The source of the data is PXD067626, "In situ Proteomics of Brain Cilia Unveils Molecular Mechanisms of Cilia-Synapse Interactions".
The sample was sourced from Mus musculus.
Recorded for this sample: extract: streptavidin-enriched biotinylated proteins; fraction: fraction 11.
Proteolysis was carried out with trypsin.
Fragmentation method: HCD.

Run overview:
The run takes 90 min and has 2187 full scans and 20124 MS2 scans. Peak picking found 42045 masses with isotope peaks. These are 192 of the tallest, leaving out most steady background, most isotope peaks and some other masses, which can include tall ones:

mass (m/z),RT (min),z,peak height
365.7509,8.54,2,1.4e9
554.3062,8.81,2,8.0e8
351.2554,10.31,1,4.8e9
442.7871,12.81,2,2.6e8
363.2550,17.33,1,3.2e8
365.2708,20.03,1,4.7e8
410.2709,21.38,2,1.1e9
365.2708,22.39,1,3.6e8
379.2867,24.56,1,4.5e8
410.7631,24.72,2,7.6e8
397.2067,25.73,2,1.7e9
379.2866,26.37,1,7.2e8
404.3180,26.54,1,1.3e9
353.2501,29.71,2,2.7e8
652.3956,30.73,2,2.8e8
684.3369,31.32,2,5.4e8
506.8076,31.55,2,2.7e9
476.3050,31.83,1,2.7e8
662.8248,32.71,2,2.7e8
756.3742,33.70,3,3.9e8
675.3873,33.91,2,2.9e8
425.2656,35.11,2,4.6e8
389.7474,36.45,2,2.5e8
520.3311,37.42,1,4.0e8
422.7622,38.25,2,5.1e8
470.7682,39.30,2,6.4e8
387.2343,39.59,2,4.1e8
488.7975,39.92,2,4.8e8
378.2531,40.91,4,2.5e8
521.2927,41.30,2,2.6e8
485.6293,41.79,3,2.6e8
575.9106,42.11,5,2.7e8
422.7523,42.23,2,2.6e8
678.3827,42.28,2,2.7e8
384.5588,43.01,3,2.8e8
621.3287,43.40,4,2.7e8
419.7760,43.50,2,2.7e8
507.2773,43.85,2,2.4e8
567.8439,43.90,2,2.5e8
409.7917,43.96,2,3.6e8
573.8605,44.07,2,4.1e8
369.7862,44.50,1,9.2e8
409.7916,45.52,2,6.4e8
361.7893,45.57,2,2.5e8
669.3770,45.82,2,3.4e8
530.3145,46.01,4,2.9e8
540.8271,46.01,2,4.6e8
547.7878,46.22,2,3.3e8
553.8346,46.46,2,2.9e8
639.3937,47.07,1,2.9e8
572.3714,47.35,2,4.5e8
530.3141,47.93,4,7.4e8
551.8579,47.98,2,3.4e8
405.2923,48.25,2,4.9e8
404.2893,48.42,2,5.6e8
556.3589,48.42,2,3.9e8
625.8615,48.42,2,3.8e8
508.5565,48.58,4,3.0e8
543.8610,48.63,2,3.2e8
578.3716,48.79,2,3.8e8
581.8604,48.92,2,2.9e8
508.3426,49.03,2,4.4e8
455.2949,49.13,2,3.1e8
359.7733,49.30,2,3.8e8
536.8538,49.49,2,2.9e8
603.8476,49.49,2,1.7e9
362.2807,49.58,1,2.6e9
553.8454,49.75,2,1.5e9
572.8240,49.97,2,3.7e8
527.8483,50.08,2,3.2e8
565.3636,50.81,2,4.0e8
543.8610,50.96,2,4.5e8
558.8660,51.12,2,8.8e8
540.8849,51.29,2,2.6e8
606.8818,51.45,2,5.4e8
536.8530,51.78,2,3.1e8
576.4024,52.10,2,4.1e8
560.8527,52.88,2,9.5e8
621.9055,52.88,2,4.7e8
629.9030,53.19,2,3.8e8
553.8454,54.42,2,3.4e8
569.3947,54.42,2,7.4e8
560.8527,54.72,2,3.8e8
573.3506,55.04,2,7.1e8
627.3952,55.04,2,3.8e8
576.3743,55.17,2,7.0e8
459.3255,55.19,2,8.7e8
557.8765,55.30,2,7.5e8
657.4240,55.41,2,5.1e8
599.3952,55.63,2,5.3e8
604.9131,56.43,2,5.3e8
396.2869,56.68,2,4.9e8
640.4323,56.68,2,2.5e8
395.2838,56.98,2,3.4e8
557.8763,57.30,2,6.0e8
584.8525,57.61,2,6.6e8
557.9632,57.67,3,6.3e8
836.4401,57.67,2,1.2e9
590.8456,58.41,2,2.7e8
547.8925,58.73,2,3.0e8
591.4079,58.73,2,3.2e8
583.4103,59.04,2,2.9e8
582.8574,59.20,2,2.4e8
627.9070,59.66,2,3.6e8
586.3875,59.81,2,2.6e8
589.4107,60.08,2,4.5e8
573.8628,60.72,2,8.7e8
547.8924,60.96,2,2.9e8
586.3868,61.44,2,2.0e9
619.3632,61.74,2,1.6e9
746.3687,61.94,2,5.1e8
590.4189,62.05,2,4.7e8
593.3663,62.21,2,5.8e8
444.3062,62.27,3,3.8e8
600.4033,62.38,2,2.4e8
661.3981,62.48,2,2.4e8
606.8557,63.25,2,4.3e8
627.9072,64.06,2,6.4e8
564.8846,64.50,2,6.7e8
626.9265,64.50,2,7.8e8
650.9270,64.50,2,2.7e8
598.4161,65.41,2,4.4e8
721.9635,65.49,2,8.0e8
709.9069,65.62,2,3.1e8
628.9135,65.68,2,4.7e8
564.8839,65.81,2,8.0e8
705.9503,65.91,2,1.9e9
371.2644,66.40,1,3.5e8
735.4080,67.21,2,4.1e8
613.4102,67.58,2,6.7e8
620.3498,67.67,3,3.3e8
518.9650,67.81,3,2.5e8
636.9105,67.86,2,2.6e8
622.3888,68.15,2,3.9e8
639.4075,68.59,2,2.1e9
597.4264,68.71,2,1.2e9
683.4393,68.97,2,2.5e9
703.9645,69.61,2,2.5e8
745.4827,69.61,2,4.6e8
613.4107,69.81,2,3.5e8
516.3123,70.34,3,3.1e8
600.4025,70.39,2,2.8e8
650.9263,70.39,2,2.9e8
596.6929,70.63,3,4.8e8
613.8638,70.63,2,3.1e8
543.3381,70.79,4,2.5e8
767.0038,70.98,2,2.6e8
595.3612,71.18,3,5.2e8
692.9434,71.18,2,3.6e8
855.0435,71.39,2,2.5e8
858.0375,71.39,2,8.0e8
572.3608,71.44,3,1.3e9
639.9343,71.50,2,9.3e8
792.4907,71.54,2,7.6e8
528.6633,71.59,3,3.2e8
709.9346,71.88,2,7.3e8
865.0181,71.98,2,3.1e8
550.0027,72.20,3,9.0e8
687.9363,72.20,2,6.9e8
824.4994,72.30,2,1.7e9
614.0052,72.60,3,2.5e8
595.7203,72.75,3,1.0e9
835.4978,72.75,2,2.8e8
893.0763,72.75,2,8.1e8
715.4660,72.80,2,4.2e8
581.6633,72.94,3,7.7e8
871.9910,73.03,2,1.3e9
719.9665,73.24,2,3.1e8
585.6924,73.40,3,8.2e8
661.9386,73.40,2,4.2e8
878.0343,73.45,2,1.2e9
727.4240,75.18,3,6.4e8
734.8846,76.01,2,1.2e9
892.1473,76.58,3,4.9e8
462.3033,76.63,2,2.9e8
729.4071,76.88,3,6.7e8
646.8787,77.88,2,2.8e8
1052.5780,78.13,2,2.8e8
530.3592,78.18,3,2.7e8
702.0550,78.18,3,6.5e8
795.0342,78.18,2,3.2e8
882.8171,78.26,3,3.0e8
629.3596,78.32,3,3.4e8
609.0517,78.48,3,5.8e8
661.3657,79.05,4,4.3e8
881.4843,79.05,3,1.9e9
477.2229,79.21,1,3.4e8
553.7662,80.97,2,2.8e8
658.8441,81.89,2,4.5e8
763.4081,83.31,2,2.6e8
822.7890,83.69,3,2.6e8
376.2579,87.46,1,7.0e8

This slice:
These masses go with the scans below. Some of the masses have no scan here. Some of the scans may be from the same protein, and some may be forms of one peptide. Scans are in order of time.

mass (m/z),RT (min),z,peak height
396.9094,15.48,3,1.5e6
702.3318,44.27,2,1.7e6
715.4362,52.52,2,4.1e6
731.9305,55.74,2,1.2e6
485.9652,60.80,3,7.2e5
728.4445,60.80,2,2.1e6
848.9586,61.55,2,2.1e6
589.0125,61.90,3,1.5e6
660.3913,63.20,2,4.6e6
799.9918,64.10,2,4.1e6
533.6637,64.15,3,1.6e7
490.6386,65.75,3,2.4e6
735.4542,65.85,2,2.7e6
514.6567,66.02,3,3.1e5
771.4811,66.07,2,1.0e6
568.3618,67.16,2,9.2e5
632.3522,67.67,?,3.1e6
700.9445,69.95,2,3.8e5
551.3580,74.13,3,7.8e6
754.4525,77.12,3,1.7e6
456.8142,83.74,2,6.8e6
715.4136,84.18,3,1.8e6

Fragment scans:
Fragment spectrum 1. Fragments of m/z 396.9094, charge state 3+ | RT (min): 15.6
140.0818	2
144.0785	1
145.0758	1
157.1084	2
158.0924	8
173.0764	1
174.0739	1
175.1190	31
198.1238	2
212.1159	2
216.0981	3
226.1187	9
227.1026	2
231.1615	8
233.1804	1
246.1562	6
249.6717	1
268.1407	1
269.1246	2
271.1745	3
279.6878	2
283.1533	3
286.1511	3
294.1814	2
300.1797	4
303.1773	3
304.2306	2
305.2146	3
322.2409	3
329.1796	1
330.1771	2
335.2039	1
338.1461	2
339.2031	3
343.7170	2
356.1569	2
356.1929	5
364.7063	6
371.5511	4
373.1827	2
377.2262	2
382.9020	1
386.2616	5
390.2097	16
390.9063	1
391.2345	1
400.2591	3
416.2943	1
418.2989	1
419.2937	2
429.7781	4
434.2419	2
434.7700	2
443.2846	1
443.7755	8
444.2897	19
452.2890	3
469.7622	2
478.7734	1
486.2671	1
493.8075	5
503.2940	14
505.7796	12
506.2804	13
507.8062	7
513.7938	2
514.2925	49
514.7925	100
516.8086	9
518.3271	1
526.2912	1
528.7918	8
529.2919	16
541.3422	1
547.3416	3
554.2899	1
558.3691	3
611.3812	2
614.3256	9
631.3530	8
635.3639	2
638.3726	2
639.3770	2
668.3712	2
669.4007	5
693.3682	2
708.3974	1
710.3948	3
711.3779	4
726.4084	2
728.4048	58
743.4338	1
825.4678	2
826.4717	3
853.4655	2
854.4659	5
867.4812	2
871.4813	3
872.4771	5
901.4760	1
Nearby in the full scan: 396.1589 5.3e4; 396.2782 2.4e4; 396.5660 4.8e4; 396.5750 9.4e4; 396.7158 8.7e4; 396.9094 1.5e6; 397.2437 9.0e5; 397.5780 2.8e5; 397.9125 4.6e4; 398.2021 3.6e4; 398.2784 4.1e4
Identified fragments: 157.1084 y1-H2O+ | 158.0924 y1-NH3+ | 175.1190 y1+ | 231.1615 b1++ | 271.1745 b2-NH3++ | 279.6878 b2++ | 286.1511 y2-NH3+ | 303.1773 y2+ | 305.2146 tag ion | 329.1796 internal QLS | 335.2039 b3-NH3++ | 339.2031 internal PQL | 343.7170 b3++ | 356.1929 y6-NH3++ | 364.7063 y6++ | 373.1827 y3-NH3+ | 390.2097 y3+ | 390.9063 p-H2O+++ | 391.2345 p-NH3+++ | 400.2591 b4++ | 434.7700 b5-H2O++ | 443.7755 b5++ | 486.2671 y4-NH3+ | 503.2940 y4+ | 507.8062 b6++ | 541.3422 b2-NH3+ | 554.2899 internal PQLSQ | 558.3691 b2+ | 614.3256 y5-NH3+ | 631.3530 y5+ | 669.4007 b3-NH3+ | 710.3948 y6-H2O+ | 711.3779 y6-NH3+ | 728.4048 y6+
Hits:
1. [+304.2071]-RPQLSQR - 99%
Source protein: FRY like transcription coactivator (Fryl, F8VQ05)

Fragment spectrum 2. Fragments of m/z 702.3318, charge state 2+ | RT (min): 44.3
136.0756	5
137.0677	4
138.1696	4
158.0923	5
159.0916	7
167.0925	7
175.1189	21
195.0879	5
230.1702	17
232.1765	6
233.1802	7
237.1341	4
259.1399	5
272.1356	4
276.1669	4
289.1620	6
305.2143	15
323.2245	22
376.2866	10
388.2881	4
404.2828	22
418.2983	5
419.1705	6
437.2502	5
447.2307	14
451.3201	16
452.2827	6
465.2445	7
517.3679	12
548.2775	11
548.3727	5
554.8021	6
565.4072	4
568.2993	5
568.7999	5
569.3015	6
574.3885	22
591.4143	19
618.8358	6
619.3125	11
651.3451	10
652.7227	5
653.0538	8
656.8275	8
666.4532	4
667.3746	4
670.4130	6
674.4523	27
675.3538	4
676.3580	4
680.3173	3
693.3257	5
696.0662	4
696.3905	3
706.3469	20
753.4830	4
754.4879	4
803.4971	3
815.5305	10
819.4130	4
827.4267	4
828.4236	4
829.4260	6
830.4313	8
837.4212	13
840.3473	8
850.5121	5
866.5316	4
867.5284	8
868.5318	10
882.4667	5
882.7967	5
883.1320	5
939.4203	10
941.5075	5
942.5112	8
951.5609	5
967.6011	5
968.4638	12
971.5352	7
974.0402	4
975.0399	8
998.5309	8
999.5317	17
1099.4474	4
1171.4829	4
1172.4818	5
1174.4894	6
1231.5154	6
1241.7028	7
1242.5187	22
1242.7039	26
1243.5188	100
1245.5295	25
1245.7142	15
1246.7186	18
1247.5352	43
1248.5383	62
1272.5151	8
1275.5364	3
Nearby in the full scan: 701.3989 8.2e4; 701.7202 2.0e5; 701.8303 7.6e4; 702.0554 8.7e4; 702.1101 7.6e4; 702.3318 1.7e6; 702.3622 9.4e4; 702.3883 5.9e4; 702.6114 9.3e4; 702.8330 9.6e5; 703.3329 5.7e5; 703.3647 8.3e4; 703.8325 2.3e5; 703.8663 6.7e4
Identified fragments: 158.0923 y1-NH3+ | 159.0916 Imm-W | 175.1189 y1+ | 259.1399 y2-NH3+ | 276.1669 y2+ | 305.2143 tag ion | 419.1705 y3-NH3+ | 437.2502 a1+ | 465.2445 b1+ | 651.3451 b3+ | 693.3257 p-H2O++ | 819.4130 b4-H2O+ | 837.4212 b4+ | 840.3473 y6+ | 939.4203 y7+ | 968.4638 b5+
Hits:
1. [+304.2071]-C[+57.0215]VSWMC[+57.0215]TR - 90%
Source protein: WD repeat and FYVE domain-containing protein 1 (Wdfy1, E9Q4P1)

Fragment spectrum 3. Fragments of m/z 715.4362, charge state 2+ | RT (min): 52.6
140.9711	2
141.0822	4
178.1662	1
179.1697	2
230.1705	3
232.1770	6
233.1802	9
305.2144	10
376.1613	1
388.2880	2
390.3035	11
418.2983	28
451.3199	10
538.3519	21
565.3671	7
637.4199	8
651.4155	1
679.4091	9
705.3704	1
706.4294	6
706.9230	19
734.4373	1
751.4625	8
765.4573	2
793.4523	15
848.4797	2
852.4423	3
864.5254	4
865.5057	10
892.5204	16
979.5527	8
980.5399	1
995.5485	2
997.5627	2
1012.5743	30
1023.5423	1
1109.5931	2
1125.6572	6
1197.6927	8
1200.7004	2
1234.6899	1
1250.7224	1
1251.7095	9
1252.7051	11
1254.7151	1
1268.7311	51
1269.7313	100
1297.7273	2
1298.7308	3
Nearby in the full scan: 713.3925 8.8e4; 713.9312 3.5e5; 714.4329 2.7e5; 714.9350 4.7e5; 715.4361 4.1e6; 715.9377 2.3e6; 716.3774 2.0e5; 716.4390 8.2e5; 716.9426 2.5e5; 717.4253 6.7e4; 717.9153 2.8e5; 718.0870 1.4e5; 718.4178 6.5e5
Identified fragments: 305.2144 tag ion | 376.1613 internal FNN | 390.3035 a1+ | 418.2983 b1+ | 451.3199 y1+ | 538.3519 y2+ | 565.3671 b2+ | 637.4199 y3+ | 651.4155 a3+ | 679.4091 b3+ | 706.4294 p-H2O++ | 706.9230 p-NH3++ | 734.4373 y4-NH3+ | 751.4625 y4+ | 765.4573 a4+ | 793.4523 b4+ | 848.4797 y5-NH3+ | 864.5254 a5+ | 865.5057 y5+ | 892.5204 b5+ | 979.5527 b6+ | 995.5485 y6-NH3+ | 1012.5743 y6+
Hits:
1. [+304.2071]-IFNNVSK[+304.2071] - 99%
Source protein: FRY like transcription coactivator (Fryl, F8VQ05)

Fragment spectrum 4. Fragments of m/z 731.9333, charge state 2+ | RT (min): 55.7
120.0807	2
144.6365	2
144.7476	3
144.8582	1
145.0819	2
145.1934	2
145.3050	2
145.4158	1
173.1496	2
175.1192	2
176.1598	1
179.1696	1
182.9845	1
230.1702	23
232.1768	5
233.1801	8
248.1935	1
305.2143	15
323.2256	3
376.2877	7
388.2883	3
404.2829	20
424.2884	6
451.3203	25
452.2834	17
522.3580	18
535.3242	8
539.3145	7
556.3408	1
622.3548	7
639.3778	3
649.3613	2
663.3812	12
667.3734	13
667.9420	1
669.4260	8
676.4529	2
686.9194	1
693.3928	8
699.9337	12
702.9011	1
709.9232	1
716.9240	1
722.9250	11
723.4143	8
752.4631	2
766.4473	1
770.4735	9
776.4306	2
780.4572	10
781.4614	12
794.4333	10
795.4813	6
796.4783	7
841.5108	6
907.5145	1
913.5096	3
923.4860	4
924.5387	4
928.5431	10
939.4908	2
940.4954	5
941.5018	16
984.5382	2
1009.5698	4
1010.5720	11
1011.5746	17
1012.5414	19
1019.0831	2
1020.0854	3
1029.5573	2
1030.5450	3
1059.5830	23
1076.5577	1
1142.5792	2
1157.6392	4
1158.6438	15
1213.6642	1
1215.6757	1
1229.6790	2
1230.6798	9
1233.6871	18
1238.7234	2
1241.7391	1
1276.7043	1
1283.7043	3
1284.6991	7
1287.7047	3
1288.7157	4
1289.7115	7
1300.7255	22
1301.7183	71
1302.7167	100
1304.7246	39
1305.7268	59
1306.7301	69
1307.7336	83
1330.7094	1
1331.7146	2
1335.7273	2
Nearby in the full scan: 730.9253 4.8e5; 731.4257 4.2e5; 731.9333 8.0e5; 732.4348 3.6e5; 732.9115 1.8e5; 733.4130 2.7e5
Identified fragments: 120.0807 Imm-F | 305.2143 tag ion | 376.2877 a1+ | 404.2829 b1+ | 451.3203 y1+ | 522.3580 y2+ | 535.3242 b2+ | 622.3548 b3+ | 669.4260 y3+ | 693.3928 b4+ | 722.9250 p-H2O++ | 723.4143 p-NH3++ | 752.4631 y4-H2O+ | 766.4473 a5+ | 770.4735 y4+ | 776.4306 b5-H2O+ | 794.4333 b5+ | 841.5108 y5+ | 913.5096 a6+ | 928.5431 y6+ | 941.5018 b6+ | 1012.5414 b7+ | 1059.5830 y7+
Hits:
1. [+304.2071]-VMSATFAK[+304.2071] - 99%
Source protein: Cytoplasmic dynein 1 intermediate chain 2 (Dync1i2, O88487)

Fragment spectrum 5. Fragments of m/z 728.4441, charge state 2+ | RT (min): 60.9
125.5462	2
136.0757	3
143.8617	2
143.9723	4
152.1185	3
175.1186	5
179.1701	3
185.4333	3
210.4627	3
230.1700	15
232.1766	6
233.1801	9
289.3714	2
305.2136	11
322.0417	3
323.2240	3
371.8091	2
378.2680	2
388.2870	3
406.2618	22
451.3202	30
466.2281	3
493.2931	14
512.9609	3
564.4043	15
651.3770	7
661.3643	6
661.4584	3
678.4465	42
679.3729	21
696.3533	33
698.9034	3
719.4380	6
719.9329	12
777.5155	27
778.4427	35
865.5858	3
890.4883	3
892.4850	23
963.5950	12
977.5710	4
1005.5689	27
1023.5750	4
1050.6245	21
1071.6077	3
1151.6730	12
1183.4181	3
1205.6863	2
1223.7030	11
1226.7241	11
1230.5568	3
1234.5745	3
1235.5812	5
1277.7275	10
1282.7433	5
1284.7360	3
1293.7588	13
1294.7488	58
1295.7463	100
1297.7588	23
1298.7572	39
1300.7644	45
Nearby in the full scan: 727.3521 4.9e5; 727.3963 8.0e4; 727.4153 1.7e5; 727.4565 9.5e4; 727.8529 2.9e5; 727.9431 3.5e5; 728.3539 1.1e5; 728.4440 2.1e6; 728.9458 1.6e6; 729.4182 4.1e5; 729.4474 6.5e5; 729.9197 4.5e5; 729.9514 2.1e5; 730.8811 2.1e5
Identified fragments: 305.2136 tag ion | 378.2680 a1+ | 406.2618 b1+ | 451.3202 y1+ | 493.2931 b2+ | 564.4043 y2+ | 651.3770 a3+ | 661.3643 b3-H2O+ | 678.4465 y3+ | 679.3729 b3+ | 719.4380 p-H2O++ | 719.9329 p-NH3++ | 777.5155 y4+ | 778.4427 b4+ | 892.4850 b5+ | 963.5950 y5+ | 977.5710 a6+ | 1005.5689 b6+ | 1050.6245 y6+
Hits:
1. [+304.2071]-TSWVNLK[+304.2071] - 99%
Source protein: Utrophin (Utrn, E9Q6R7)

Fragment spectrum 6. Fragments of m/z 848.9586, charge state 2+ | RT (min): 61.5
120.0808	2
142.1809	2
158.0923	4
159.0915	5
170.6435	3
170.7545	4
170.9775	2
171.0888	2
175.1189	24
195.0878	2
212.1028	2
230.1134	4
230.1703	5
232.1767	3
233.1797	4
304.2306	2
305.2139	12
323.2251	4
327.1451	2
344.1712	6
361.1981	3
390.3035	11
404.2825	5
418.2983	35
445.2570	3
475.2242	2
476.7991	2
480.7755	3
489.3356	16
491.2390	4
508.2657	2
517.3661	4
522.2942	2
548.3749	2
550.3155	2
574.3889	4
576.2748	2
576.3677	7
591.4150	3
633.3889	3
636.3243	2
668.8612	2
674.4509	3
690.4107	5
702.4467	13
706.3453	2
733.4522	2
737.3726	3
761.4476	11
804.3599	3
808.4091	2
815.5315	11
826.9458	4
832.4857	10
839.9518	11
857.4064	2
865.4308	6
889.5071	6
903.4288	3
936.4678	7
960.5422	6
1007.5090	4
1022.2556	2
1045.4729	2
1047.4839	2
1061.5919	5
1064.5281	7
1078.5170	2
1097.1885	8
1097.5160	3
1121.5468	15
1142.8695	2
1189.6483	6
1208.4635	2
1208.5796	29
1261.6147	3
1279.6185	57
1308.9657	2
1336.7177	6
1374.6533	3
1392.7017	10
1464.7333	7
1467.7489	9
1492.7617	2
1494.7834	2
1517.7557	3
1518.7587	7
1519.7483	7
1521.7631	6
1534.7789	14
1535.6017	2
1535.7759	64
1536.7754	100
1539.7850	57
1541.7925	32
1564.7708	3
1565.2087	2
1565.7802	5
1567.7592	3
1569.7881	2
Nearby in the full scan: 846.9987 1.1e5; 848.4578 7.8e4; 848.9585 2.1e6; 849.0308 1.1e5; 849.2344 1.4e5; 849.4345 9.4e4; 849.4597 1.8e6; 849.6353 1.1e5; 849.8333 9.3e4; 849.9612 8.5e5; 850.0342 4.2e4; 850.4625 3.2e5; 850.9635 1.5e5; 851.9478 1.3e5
Identified fragments: none made
Hits: unknown

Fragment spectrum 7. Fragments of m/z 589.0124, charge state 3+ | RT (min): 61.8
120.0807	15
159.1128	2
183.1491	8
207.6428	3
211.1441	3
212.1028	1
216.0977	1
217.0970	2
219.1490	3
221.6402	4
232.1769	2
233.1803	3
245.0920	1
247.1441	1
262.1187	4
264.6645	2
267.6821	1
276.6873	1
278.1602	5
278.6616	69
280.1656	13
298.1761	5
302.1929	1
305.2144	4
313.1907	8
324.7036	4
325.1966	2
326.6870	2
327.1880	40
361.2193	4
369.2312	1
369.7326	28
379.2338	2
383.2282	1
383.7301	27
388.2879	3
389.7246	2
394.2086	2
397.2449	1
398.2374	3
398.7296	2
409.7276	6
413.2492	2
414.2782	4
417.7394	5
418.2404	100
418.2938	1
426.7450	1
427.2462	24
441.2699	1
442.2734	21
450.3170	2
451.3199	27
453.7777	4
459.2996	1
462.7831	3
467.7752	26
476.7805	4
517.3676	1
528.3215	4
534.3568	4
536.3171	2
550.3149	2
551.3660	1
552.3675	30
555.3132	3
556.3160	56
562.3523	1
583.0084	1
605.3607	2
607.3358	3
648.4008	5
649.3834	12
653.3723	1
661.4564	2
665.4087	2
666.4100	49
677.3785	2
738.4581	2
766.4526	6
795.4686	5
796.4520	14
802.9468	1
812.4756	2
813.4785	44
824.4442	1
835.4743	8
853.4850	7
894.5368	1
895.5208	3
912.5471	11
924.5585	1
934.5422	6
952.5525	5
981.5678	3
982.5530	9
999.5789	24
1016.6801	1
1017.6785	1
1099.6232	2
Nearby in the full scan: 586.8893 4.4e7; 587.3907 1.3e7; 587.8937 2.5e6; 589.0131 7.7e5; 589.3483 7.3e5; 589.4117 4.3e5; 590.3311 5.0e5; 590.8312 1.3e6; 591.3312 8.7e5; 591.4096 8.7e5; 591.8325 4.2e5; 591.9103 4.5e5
Identified fragments: 120.0807 Imm-F | 183.1491 internal PL-CO | 211.1441 internal PL | 212.1028 internal NP | 216.0977 internal NT | 219.1490 internal VF-CO | 221.6402 b1++ | 247.1441 internal VF | 262.1187 internal FN | 267.6821 y2-H2O++ | 276.6873 y2++ | 278.6616 b2++ | 280.1656 internal PLS-H2O | 298.1761 internal PLS | 305.2144 tag ion | 324.7036 y3-H2O++ | 325.1966 y3-NH3++ | 327.1880 b3++ | 383.7301 b4++ | 397.2449 internal PLSV | 398.2374 y4-H2O++ | 398.7296 y4-NH3++ | 414.2782 a1+ | 418.2404 b5-H2O++ | 427.2462 b5++ | 442.2734 b1+ | 451.3199 y1+ | 467.7752 b6-H2O++ | 476.7805 b6++ | 528.3215 a2+ | 534.3568 y2-H2O+ | 550.3149 b7++ | 552.3675 y2+ | 556.3160 b2+ | 583.0084 p-H2O+++ | 605.3607 y8++ | 607.3358 b8++ | 648.4008 y3-H2O+ | 649.3834 y3-NH3+ | 653.3723 b3+ | 666.4100 y3+ | 738.4581 a4+ | 766.4526 b4+ | 795.4686 y4-H2O+ | 796.4520 y4-NH3+ | 813.4785 y4+ | 835.4743 b5-H2O+ | 853.4850 b5+ | 894.5368 y5-H2O+ | 895.5208 y5-NH3+ | 912.5471 y5+ | 924.5585 a6+ | 934.5422 b6-H2O+ | 952.5525 b6+ | 981.5678 y6-H2O+ | 982.5530 y6-NH3+ | 999.5789 y6+ | 1099.6232 b7+
Hits:
1. [+304.2071]-HNPLSVFNTK[+304.2071] - 99%
Source protein: Ryanodine receptor 3 (Ryr3, A2AGL3)

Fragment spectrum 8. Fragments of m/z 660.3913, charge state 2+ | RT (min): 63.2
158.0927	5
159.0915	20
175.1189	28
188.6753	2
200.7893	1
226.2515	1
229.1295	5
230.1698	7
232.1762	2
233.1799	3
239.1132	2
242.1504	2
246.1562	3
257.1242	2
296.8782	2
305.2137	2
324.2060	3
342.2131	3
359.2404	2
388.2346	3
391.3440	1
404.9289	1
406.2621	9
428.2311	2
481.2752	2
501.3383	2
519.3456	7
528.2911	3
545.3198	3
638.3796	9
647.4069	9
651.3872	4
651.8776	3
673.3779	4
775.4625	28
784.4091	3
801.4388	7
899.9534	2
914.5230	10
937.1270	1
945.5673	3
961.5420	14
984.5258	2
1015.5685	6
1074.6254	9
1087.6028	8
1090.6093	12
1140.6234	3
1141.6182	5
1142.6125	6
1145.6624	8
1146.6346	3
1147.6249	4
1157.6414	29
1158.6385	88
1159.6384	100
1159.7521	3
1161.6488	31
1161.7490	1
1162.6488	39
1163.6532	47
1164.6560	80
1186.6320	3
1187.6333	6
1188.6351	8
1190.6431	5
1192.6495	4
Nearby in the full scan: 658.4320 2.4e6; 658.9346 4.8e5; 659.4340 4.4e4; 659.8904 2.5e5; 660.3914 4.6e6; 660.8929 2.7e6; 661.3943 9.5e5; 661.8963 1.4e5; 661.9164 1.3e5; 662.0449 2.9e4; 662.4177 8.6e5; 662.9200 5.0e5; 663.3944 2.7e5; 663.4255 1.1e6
Identified fragments: 158.0927 y1-NH3+ | 159.0915 Imm-W | 175.1189 y1+ | 229.1295 y2-NH3+ | 246.1562 y2+ | 305.2137 tag ion | 342.2131 y3-NH3+ | 359.2404 y3+ | 406.2621 b1+ | 428.2311 internal QWL | 501.3383 b2-H2O+ | 519.3456 b2+ | 528.2911 y4-NH3+ | 545.3198 y4+ | 647.4069 b3+ | 651.3872 p-H2O++ | 651.8776 p-NH3++ | 673.3779 y5+ | 775.4625 b4+ | 784.4091 y6-NH3+ | 801.4388 y6+ | 914.5230 y7+ | 961.5420 b5+ | 1074.6254 b6+ | 1145.6624 b7+
Hits:
1. [+304.2071]-TIQQWLAR - 99%
Source protein: BMP/retinoic acid-inducible neural-specific protein 1 (Brinp1, Q920P3)

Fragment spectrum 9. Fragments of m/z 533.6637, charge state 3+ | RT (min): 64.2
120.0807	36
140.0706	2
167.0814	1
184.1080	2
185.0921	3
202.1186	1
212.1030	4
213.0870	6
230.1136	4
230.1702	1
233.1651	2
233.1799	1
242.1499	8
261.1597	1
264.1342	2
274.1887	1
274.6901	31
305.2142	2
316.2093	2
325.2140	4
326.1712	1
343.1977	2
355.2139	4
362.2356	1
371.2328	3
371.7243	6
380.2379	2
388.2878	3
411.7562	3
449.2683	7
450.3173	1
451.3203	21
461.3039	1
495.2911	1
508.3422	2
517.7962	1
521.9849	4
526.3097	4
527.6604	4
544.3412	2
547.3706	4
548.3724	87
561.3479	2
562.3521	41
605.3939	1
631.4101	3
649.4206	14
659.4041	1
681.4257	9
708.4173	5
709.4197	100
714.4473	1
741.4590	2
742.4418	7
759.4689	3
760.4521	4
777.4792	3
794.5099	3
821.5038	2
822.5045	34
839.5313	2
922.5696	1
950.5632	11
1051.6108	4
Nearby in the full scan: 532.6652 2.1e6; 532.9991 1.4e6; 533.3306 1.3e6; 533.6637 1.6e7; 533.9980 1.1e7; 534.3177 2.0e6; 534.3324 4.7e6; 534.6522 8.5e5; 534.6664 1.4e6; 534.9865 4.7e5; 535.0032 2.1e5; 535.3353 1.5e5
Identified fragments: 120.0807 Imm-F | 202.1186 internal QT-CO | 212.1030 internal QT-H2O | 230.1136 internal QT | 233.1651 internal LF-CO | 242.1499 internal LQ | 261.1597 internal LF | 274.6901 y2++ | 305.2142 tag ion | 316.2093 y3-H2O++ | 325.2140 y3++ | 343.1977 internal LQT | 362.2356 b1+ | 380.2379 y4-H2O++ | 449.2683 b2+ | 451.3203 y1+ | 527.6604 p-H2O+++ | 544.3412 b3-H2O+ | 548.3724 y2+ | 562.3521 b3+ | 631.4101 y3-H2O+ | 649.4206 y3+ | 681.4257 a4+ | 709.4197 b4+ | 759.4689 y4-H2O+ | 760.4521 y4-NH3+ | 777.4792 y4+ | 794.5099 a5+ | 822.5045 b5+ | 922.5696 a6+ | 950.5632 b6+ | 1051.6108 b7+
Hits:
1. [+304.2071]-GSLFLQTPK[+304.2071] - 99%
Source protein: L-lactate dehydrogenase B chain (Ldhb, P16125)

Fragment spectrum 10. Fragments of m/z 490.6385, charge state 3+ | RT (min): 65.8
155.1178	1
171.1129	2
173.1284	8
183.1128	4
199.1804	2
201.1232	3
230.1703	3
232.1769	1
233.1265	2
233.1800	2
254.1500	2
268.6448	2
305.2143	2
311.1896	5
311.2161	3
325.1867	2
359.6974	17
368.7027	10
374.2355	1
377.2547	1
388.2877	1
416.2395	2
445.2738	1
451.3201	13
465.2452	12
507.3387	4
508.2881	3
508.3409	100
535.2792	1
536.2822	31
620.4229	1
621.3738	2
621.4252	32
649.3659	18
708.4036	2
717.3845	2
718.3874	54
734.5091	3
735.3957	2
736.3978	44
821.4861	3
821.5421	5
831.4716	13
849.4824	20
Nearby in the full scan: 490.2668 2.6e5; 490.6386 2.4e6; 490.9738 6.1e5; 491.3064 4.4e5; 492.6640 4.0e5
Identified fragments: 171.1129 internal LG | 173.1284 internal IS-CO | 183.1128 internal IS-H2O | 201.1232 internal IS | 305.2143 tag ion | 311.2161 y3++ | 451.3201 y1+ | 465.2452 b1+ | 508.2881 a2+ | 508.3409 y2+ | 536.2822 b2+ | 621.3738 a3+ | 621.4252 y3+ | 649.3659 b3+ | 708.4036 a4+ | 718.3874 b4-H2O+ | 734.5091 y4+ | 736.3978 b4+ | 821.4861 a5+ | 821.5421 y5+ | 831.4716 b5-H2O+ | 849.4824 b5+
Hits:
1. [+304.2071]-C[+57.0215]AISILGK[+304.2071] - 99%
Source protein: L-lactate dehydrogenase B chain (Ldhb, P16125)

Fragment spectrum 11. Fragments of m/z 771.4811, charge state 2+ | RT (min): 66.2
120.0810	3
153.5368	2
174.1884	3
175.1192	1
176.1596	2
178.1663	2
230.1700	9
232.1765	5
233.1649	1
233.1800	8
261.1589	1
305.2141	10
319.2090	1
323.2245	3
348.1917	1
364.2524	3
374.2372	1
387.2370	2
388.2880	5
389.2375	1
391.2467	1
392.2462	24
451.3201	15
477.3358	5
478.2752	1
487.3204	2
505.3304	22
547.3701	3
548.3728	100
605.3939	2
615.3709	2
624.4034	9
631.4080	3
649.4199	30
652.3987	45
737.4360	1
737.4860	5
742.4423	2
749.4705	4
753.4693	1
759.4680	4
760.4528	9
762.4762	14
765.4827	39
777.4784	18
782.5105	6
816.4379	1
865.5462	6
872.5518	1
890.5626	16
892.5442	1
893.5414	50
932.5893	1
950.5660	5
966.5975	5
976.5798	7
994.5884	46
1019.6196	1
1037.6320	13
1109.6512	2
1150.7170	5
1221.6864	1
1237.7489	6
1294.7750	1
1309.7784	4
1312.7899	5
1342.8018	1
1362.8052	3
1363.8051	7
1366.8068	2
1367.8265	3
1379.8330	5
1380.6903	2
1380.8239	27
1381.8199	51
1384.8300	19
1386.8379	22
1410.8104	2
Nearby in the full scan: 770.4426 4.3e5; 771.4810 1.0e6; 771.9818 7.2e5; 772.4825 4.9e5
Relative to scan 9, the neutral mass is about 57.02 Da lighter. Recurring here: scan 9's y1+, y2+, y3+ and y4+. Shifted by that mass: scan 9's b2+ to 392.2462 (b1+ here), b3+ to 505.3304 (b2+ here), b4+ to 652.3987 (b3+ here), b5+ to 765.4827 (b4+ here), b6+ to 893.5414 (b5+ here).
Identified fragments: 120.0810 Imm-F | 233.1649 internal LF-CO | 261.1589 internal LF | 305.2141 tag ion | 364.2524 a1+ | 392.2462 b1+ | 451.3201 y1+ | 477.3358 a2+ | 487.3204 b2-H2O+ | 505.3304 b2+ | 548.3728 y2+ | 624.4034 a3+ | 631.4080 y3-H2O+ | 649.4199 y3+ | 652.3987 b3+ | 737.4860 a4+ | 759.4680 y4-H2O+ | 760.4528 y4-NH3+ | 762.4762 p-H2O++ | 765.4827 b4+ | 777.4784 y4+ | 865.5462 a5+ | 872.5518 y5-H2O+ | 890.5626 y5+ | 893.5414 b5+ | 966.5975 a6+ | 976.5798 b6-H2O+ | 994.5884 b6+ | 1019.6196 y6-H2O+ | 1037.6320 y6+ | 1150.7170 y7+
Hits:
1. [+304.2071]-SLFLQTPK[+304.2071] - 99%
Source protein: L-lactate dehydrogenase B chain (Ldhb, P16125)

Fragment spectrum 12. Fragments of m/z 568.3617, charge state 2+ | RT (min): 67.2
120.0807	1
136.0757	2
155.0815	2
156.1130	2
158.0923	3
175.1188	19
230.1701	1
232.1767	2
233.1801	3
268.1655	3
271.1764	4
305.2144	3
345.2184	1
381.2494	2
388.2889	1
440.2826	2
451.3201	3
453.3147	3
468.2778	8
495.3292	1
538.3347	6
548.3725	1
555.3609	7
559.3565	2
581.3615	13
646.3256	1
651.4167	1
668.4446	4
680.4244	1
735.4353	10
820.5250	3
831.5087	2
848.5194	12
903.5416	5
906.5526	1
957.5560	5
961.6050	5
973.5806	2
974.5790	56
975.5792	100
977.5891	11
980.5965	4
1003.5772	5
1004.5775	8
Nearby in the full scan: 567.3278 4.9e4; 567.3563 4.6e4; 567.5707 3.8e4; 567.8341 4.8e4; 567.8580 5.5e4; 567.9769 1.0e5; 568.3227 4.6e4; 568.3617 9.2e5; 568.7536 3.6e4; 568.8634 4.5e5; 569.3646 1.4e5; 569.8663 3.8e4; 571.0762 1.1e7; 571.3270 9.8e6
Identified fragments: 136.0757 Imm-Y | 158.0923 y1-NH3+ | 175.1188 y1+ | 268.1655 internal LPG | 271.1764 y2-NH3+ | 305.2144 tag ion | 381.2494 internal LPGL | 440.2826 a1+ | 468.2778 b1+ | 538.3347 y5-NH3+ | 555.3609 y5+ | 559.3565 p-H2O++ | 581.3615 b2+ | 651.4167 y6-NH3+ | 668.4446 y6+ | 735.4353 b4+ | 820.5250 a5+ | 848.5194 b5+ | 961.6050 b6+
Hits:
1. [+304.2071]-YLPGLLR - 98%
Source protein: Ryanodine receptor 3 (Ryr3, A2AGL3)

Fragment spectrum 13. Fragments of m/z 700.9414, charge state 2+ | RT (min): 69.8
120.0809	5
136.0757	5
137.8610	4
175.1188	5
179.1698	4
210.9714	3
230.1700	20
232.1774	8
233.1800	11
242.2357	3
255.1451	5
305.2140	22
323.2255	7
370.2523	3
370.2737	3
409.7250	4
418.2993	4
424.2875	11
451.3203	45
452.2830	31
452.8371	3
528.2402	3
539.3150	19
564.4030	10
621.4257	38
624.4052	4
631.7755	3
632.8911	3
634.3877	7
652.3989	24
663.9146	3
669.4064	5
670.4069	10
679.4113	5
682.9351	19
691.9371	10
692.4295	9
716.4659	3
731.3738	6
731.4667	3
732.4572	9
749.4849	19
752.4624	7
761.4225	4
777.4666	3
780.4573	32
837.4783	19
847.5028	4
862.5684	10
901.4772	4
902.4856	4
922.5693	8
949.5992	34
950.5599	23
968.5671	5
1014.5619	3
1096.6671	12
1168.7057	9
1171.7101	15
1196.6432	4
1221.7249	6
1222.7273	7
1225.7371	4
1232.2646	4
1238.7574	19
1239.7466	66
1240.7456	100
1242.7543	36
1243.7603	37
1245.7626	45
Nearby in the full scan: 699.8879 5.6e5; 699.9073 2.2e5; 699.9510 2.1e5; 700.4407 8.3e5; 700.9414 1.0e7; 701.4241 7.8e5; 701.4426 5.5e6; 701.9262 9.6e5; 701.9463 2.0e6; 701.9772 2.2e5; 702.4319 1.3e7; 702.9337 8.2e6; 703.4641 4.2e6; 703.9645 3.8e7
Identified fragments: 120.0809 Imm-F | 305.2140 tag ion | 424.2875 a1+ | 451.3203 y1+ | 452.2830 b1+ | 539.3150 b2+ | 564.4030 y2+ | 621.4257 y3+ | 624.4052 a3+ | 634.3877 b3-H2O+ | 652.3989 b3+ | 691.9371 p-H2O++ | 692.4295 p-NH3++ | 732.4572 y4-NH3+ | 749.4849 y4+ | 752.4624 a4+ | 780.4573 b4+ | 837.4783 b5+ | 862.5684 y5+ | 922.5693 a6+ | 949.5992 y6+ | 950.5599 b6+
Hits:
1. [+304.2071]-FSLQGLK[+304.2071] - 99%
Source protein: SH2 domain-containing protein 5 (Sh2d5, Q8JZW5)

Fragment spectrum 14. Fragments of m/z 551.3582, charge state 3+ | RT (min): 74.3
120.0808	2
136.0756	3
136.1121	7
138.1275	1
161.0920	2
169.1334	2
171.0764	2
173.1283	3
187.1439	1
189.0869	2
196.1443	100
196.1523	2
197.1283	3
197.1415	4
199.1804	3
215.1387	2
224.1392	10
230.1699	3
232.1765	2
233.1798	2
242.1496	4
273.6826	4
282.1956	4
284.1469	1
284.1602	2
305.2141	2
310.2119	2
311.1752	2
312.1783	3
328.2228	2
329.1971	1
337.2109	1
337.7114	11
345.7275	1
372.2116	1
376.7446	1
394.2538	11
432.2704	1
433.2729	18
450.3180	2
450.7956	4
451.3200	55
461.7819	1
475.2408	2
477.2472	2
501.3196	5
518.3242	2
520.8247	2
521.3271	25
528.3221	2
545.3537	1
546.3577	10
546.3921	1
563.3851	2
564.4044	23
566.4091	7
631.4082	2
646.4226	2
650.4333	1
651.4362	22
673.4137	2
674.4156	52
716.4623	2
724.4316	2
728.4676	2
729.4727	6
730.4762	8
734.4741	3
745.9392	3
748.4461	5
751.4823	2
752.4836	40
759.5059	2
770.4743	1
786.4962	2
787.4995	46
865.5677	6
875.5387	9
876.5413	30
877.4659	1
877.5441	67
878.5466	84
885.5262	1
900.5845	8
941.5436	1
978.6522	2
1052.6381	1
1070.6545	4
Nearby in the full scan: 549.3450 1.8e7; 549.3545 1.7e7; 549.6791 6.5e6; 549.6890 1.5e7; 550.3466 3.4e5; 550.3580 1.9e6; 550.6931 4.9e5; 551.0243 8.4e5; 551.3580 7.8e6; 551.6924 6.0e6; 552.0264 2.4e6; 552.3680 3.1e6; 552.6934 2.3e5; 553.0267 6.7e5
Identified fragments: 305.2141 tag ion | 310.2119 internal LIT-H2O | 328.2228 internal LIT | 376.7446 y4++ | 433.2729 b1+ | 451.3200 y1+ | 545.3537 p-H2O+++ | 546.3577 b2+ | 546.3921 y2-H2O+ | 564.4044 y2+ | 646.4226 a3+ | 651.4362 y3+ | 674.4156 b3+ | 734.4741 y4-H2O+ | 752.4836 y4+ | 759.5059 a4+ | 770.4743 b4-NH3+ | 787.4995 b4+ | 865.5677 y5+ | 900.5845 b5+ | 978.6522 y6+ | 1070.6545 b7-H2O+
Hits:
1. [+304.2071]-QLQLITSLK[+304.2071] - 99%
Source protein: Shootin-1 (Shtn1, Q8K2Q9)

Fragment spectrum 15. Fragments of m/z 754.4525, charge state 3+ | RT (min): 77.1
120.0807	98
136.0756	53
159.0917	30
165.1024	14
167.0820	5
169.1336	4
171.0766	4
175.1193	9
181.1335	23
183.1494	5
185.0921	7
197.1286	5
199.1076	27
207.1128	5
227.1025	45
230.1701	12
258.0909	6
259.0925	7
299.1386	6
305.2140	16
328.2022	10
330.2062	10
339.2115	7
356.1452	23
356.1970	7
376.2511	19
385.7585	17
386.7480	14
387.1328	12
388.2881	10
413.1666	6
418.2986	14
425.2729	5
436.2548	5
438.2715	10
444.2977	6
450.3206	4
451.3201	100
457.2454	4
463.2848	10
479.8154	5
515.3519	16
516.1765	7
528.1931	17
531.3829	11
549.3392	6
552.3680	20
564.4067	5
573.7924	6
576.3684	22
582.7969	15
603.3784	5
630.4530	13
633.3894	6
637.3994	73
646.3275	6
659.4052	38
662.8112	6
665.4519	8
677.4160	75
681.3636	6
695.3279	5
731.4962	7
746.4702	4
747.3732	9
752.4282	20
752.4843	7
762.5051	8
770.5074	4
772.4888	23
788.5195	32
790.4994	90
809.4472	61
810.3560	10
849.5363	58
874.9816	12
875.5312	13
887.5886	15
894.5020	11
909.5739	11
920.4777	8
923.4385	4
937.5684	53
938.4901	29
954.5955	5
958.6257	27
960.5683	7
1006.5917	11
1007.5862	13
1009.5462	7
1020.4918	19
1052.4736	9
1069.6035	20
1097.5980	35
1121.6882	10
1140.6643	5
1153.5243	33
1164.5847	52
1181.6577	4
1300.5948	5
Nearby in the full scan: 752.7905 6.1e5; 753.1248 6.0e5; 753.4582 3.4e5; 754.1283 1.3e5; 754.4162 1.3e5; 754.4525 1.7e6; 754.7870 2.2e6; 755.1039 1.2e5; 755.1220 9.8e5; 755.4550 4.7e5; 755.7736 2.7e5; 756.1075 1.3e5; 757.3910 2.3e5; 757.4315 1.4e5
Identified fragments: 136.0756 Imm-Y | 305.2140 tag ion | 418.2986 b1+ | 425.2729 y5++ | 451.3201 y1+ | 531.3829 b2+ | 552.3680 y2+ | 630.4530 b3+ | 665.4519 y3+ | 731.4962 b4+ | 752.4843 y4+ | 770.5074 b5-H2O+ | 788.5195 b5+ | 849.5363 y5+ | 887.5886 b6+ | 958.6257 b7+ | 960.5683 y6-NH3+ | 1121.6882 b8+ | 1140.6643 y7+
Hits:
1. [+304.2071]-ILVTGVAYYQPSLTK[+304.2071] - 99%
Source protein: Epimerase family protein SDR39U1 (Sdr39u1, Q5M8N4)

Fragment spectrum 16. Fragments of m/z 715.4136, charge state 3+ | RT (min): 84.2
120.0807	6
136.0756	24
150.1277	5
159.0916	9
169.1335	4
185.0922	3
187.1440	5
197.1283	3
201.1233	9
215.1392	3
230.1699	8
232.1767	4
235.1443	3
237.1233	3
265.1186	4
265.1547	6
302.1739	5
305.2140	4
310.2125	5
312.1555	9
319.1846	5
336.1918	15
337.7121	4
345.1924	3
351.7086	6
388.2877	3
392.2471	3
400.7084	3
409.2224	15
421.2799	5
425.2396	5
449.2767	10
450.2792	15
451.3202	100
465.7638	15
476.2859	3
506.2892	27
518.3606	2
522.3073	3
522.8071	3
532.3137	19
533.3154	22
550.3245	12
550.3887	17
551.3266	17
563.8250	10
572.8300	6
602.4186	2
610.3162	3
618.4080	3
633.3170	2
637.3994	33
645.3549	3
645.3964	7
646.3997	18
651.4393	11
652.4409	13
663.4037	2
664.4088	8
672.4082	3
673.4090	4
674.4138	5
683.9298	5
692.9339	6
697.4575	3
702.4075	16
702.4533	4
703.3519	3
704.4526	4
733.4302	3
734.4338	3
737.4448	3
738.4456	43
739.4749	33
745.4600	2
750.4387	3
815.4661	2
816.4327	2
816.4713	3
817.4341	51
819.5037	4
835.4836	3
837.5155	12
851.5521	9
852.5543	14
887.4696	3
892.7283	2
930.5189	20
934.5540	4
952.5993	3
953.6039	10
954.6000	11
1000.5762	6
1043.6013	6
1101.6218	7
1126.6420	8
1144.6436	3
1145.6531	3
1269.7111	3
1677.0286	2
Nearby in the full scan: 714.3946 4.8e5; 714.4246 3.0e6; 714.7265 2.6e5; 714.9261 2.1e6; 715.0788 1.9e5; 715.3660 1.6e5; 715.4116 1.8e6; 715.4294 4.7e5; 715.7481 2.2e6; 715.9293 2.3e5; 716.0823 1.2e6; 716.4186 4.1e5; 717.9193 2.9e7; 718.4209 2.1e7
Identified fragments: 136.0756 Imm-Y | 159.0916 Imm-W | 169.1335 internal PV-CO | 187.1440 internal LT-CO | 197.1283 internal PV | 201.1233 internal VT | 215.1392 internal LT | 237.1233 internal TY-CO | 265.1186 internal TY | 305.2140 tag ion | 312.1555 internal PVD | 392.2471 b1+ | 425.2396 internal PVDI | 451.3202 y1+ | 506.2892 b2+ | 637.3994 y2+ | 664.4088 y8++ | 674.4138 a4+ | 702.4075 b4+ | 738.4456 y3+ | 817.4341 b5+ | 819.5037 y4-H2O+ | 837.5155 y4+ | 930.5189 b6+ | 1000.5762 y5+ | 1043.6013 b7+ | 1101.6218 y6+ | 1126.6420 b8-H2O+ | 1144.6436 b8+ | 1145.6531 b8+ M+1
Hits:
1. [+304.2071]-SNPVDILTYVTWK[+304.2071] - 99%
Source protein: L-lactate dehydrogenase B chain (Ldhb, P16125)

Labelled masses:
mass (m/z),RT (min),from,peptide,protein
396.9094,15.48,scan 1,[+304.2071]-RPQLSQR,Fryl
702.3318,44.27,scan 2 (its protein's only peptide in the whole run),[+304.2071]-C[+57.0215]VSWMC[+57.0215]TR,Wdfy1 (rests on one peptide)
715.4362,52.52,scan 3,[+304.2071]-IFNNVSK[+304.2071],Fryl
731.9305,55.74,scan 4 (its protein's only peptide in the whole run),[+304.2071]-VMSATFAK[+304.2071],Dync1i2 (rests on one peptide)
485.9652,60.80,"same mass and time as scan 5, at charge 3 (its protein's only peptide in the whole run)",[+304.2071]-TSWVNLK[+304.2071],Utrn (rests on one peptide)
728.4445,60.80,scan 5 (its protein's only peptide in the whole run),[+304.2071]-TSWVNLK[+304.2071],Utrn (rests on one peptide)
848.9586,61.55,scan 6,unknown,-
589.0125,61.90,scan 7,[+304.2071]-HNPLSVFNTK[+304.2071],Ryr3
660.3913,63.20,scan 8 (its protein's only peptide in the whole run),[+304.2071]-TIQQWLAR,Brinp1 (rests on one peptide)
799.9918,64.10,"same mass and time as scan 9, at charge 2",[+304.2071]-GSLFLQTPK[+304.2071],Ldhb
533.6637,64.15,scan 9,[+304.2071]-GSLFLQTPK[+304.2071],Ldhb
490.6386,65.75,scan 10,[+304.2071]-C[+57.0215]AISILGK[+304.2071],Ldhb
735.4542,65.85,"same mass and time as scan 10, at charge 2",[+304.2071]-C[+57.0215]AISILGK[+304.2071],Ldhb
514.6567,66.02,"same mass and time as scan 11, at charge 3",[+304.2071]-SLFLQTPK[+304.2071],Ldhb
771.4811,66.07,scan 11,[+304.2071]-SLFLQTPK[+304.2071],Ldhb
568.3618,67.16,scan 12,[+304.2071]-YLPGLLR,Ryr3
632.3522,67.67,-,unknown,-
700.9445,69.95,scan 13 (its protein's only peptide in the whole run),[+304.2071]-FSLQGLK[+304.2071],Sh2d5 (rests on one peptide)
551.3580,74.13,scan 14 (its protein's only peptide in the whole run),[+304.2071]-QLQLITSLK[+304.2071],Shtn1 (rests on one peptide)
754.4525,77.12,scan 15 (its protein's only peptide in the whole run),[+304.2071]-ILVTGVAYYQPSLTK[+304.2071],Sdr39u1 (rests on one peptide)
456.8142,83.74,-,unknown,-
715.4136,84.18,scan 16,[+304.2071]-SNPVDILTYVTWK[+304.2071],Ldhb

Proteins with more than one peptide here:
- Scans 1 and 3: 2 peptides of FRY like transcription coactivator (Fryl, F8VQ05). These scans cover residues 2281-2287 and 2351-2357 of its 3007 residues.
- Scans 7 and 12: 2 peptides of Ryanodine receptor 3 (Ryr3, A2AGL3). These scans cover residues 1597-1603 and 3072-3081 of its 4863 residues.
- Scans 9, 10, 11 and 16: 4 peptides of L-lactate dehydrogenase B chain (Ldhb, P16125). These scans cover residues 36-43, 69-77 and 138-150 of its 334 residues.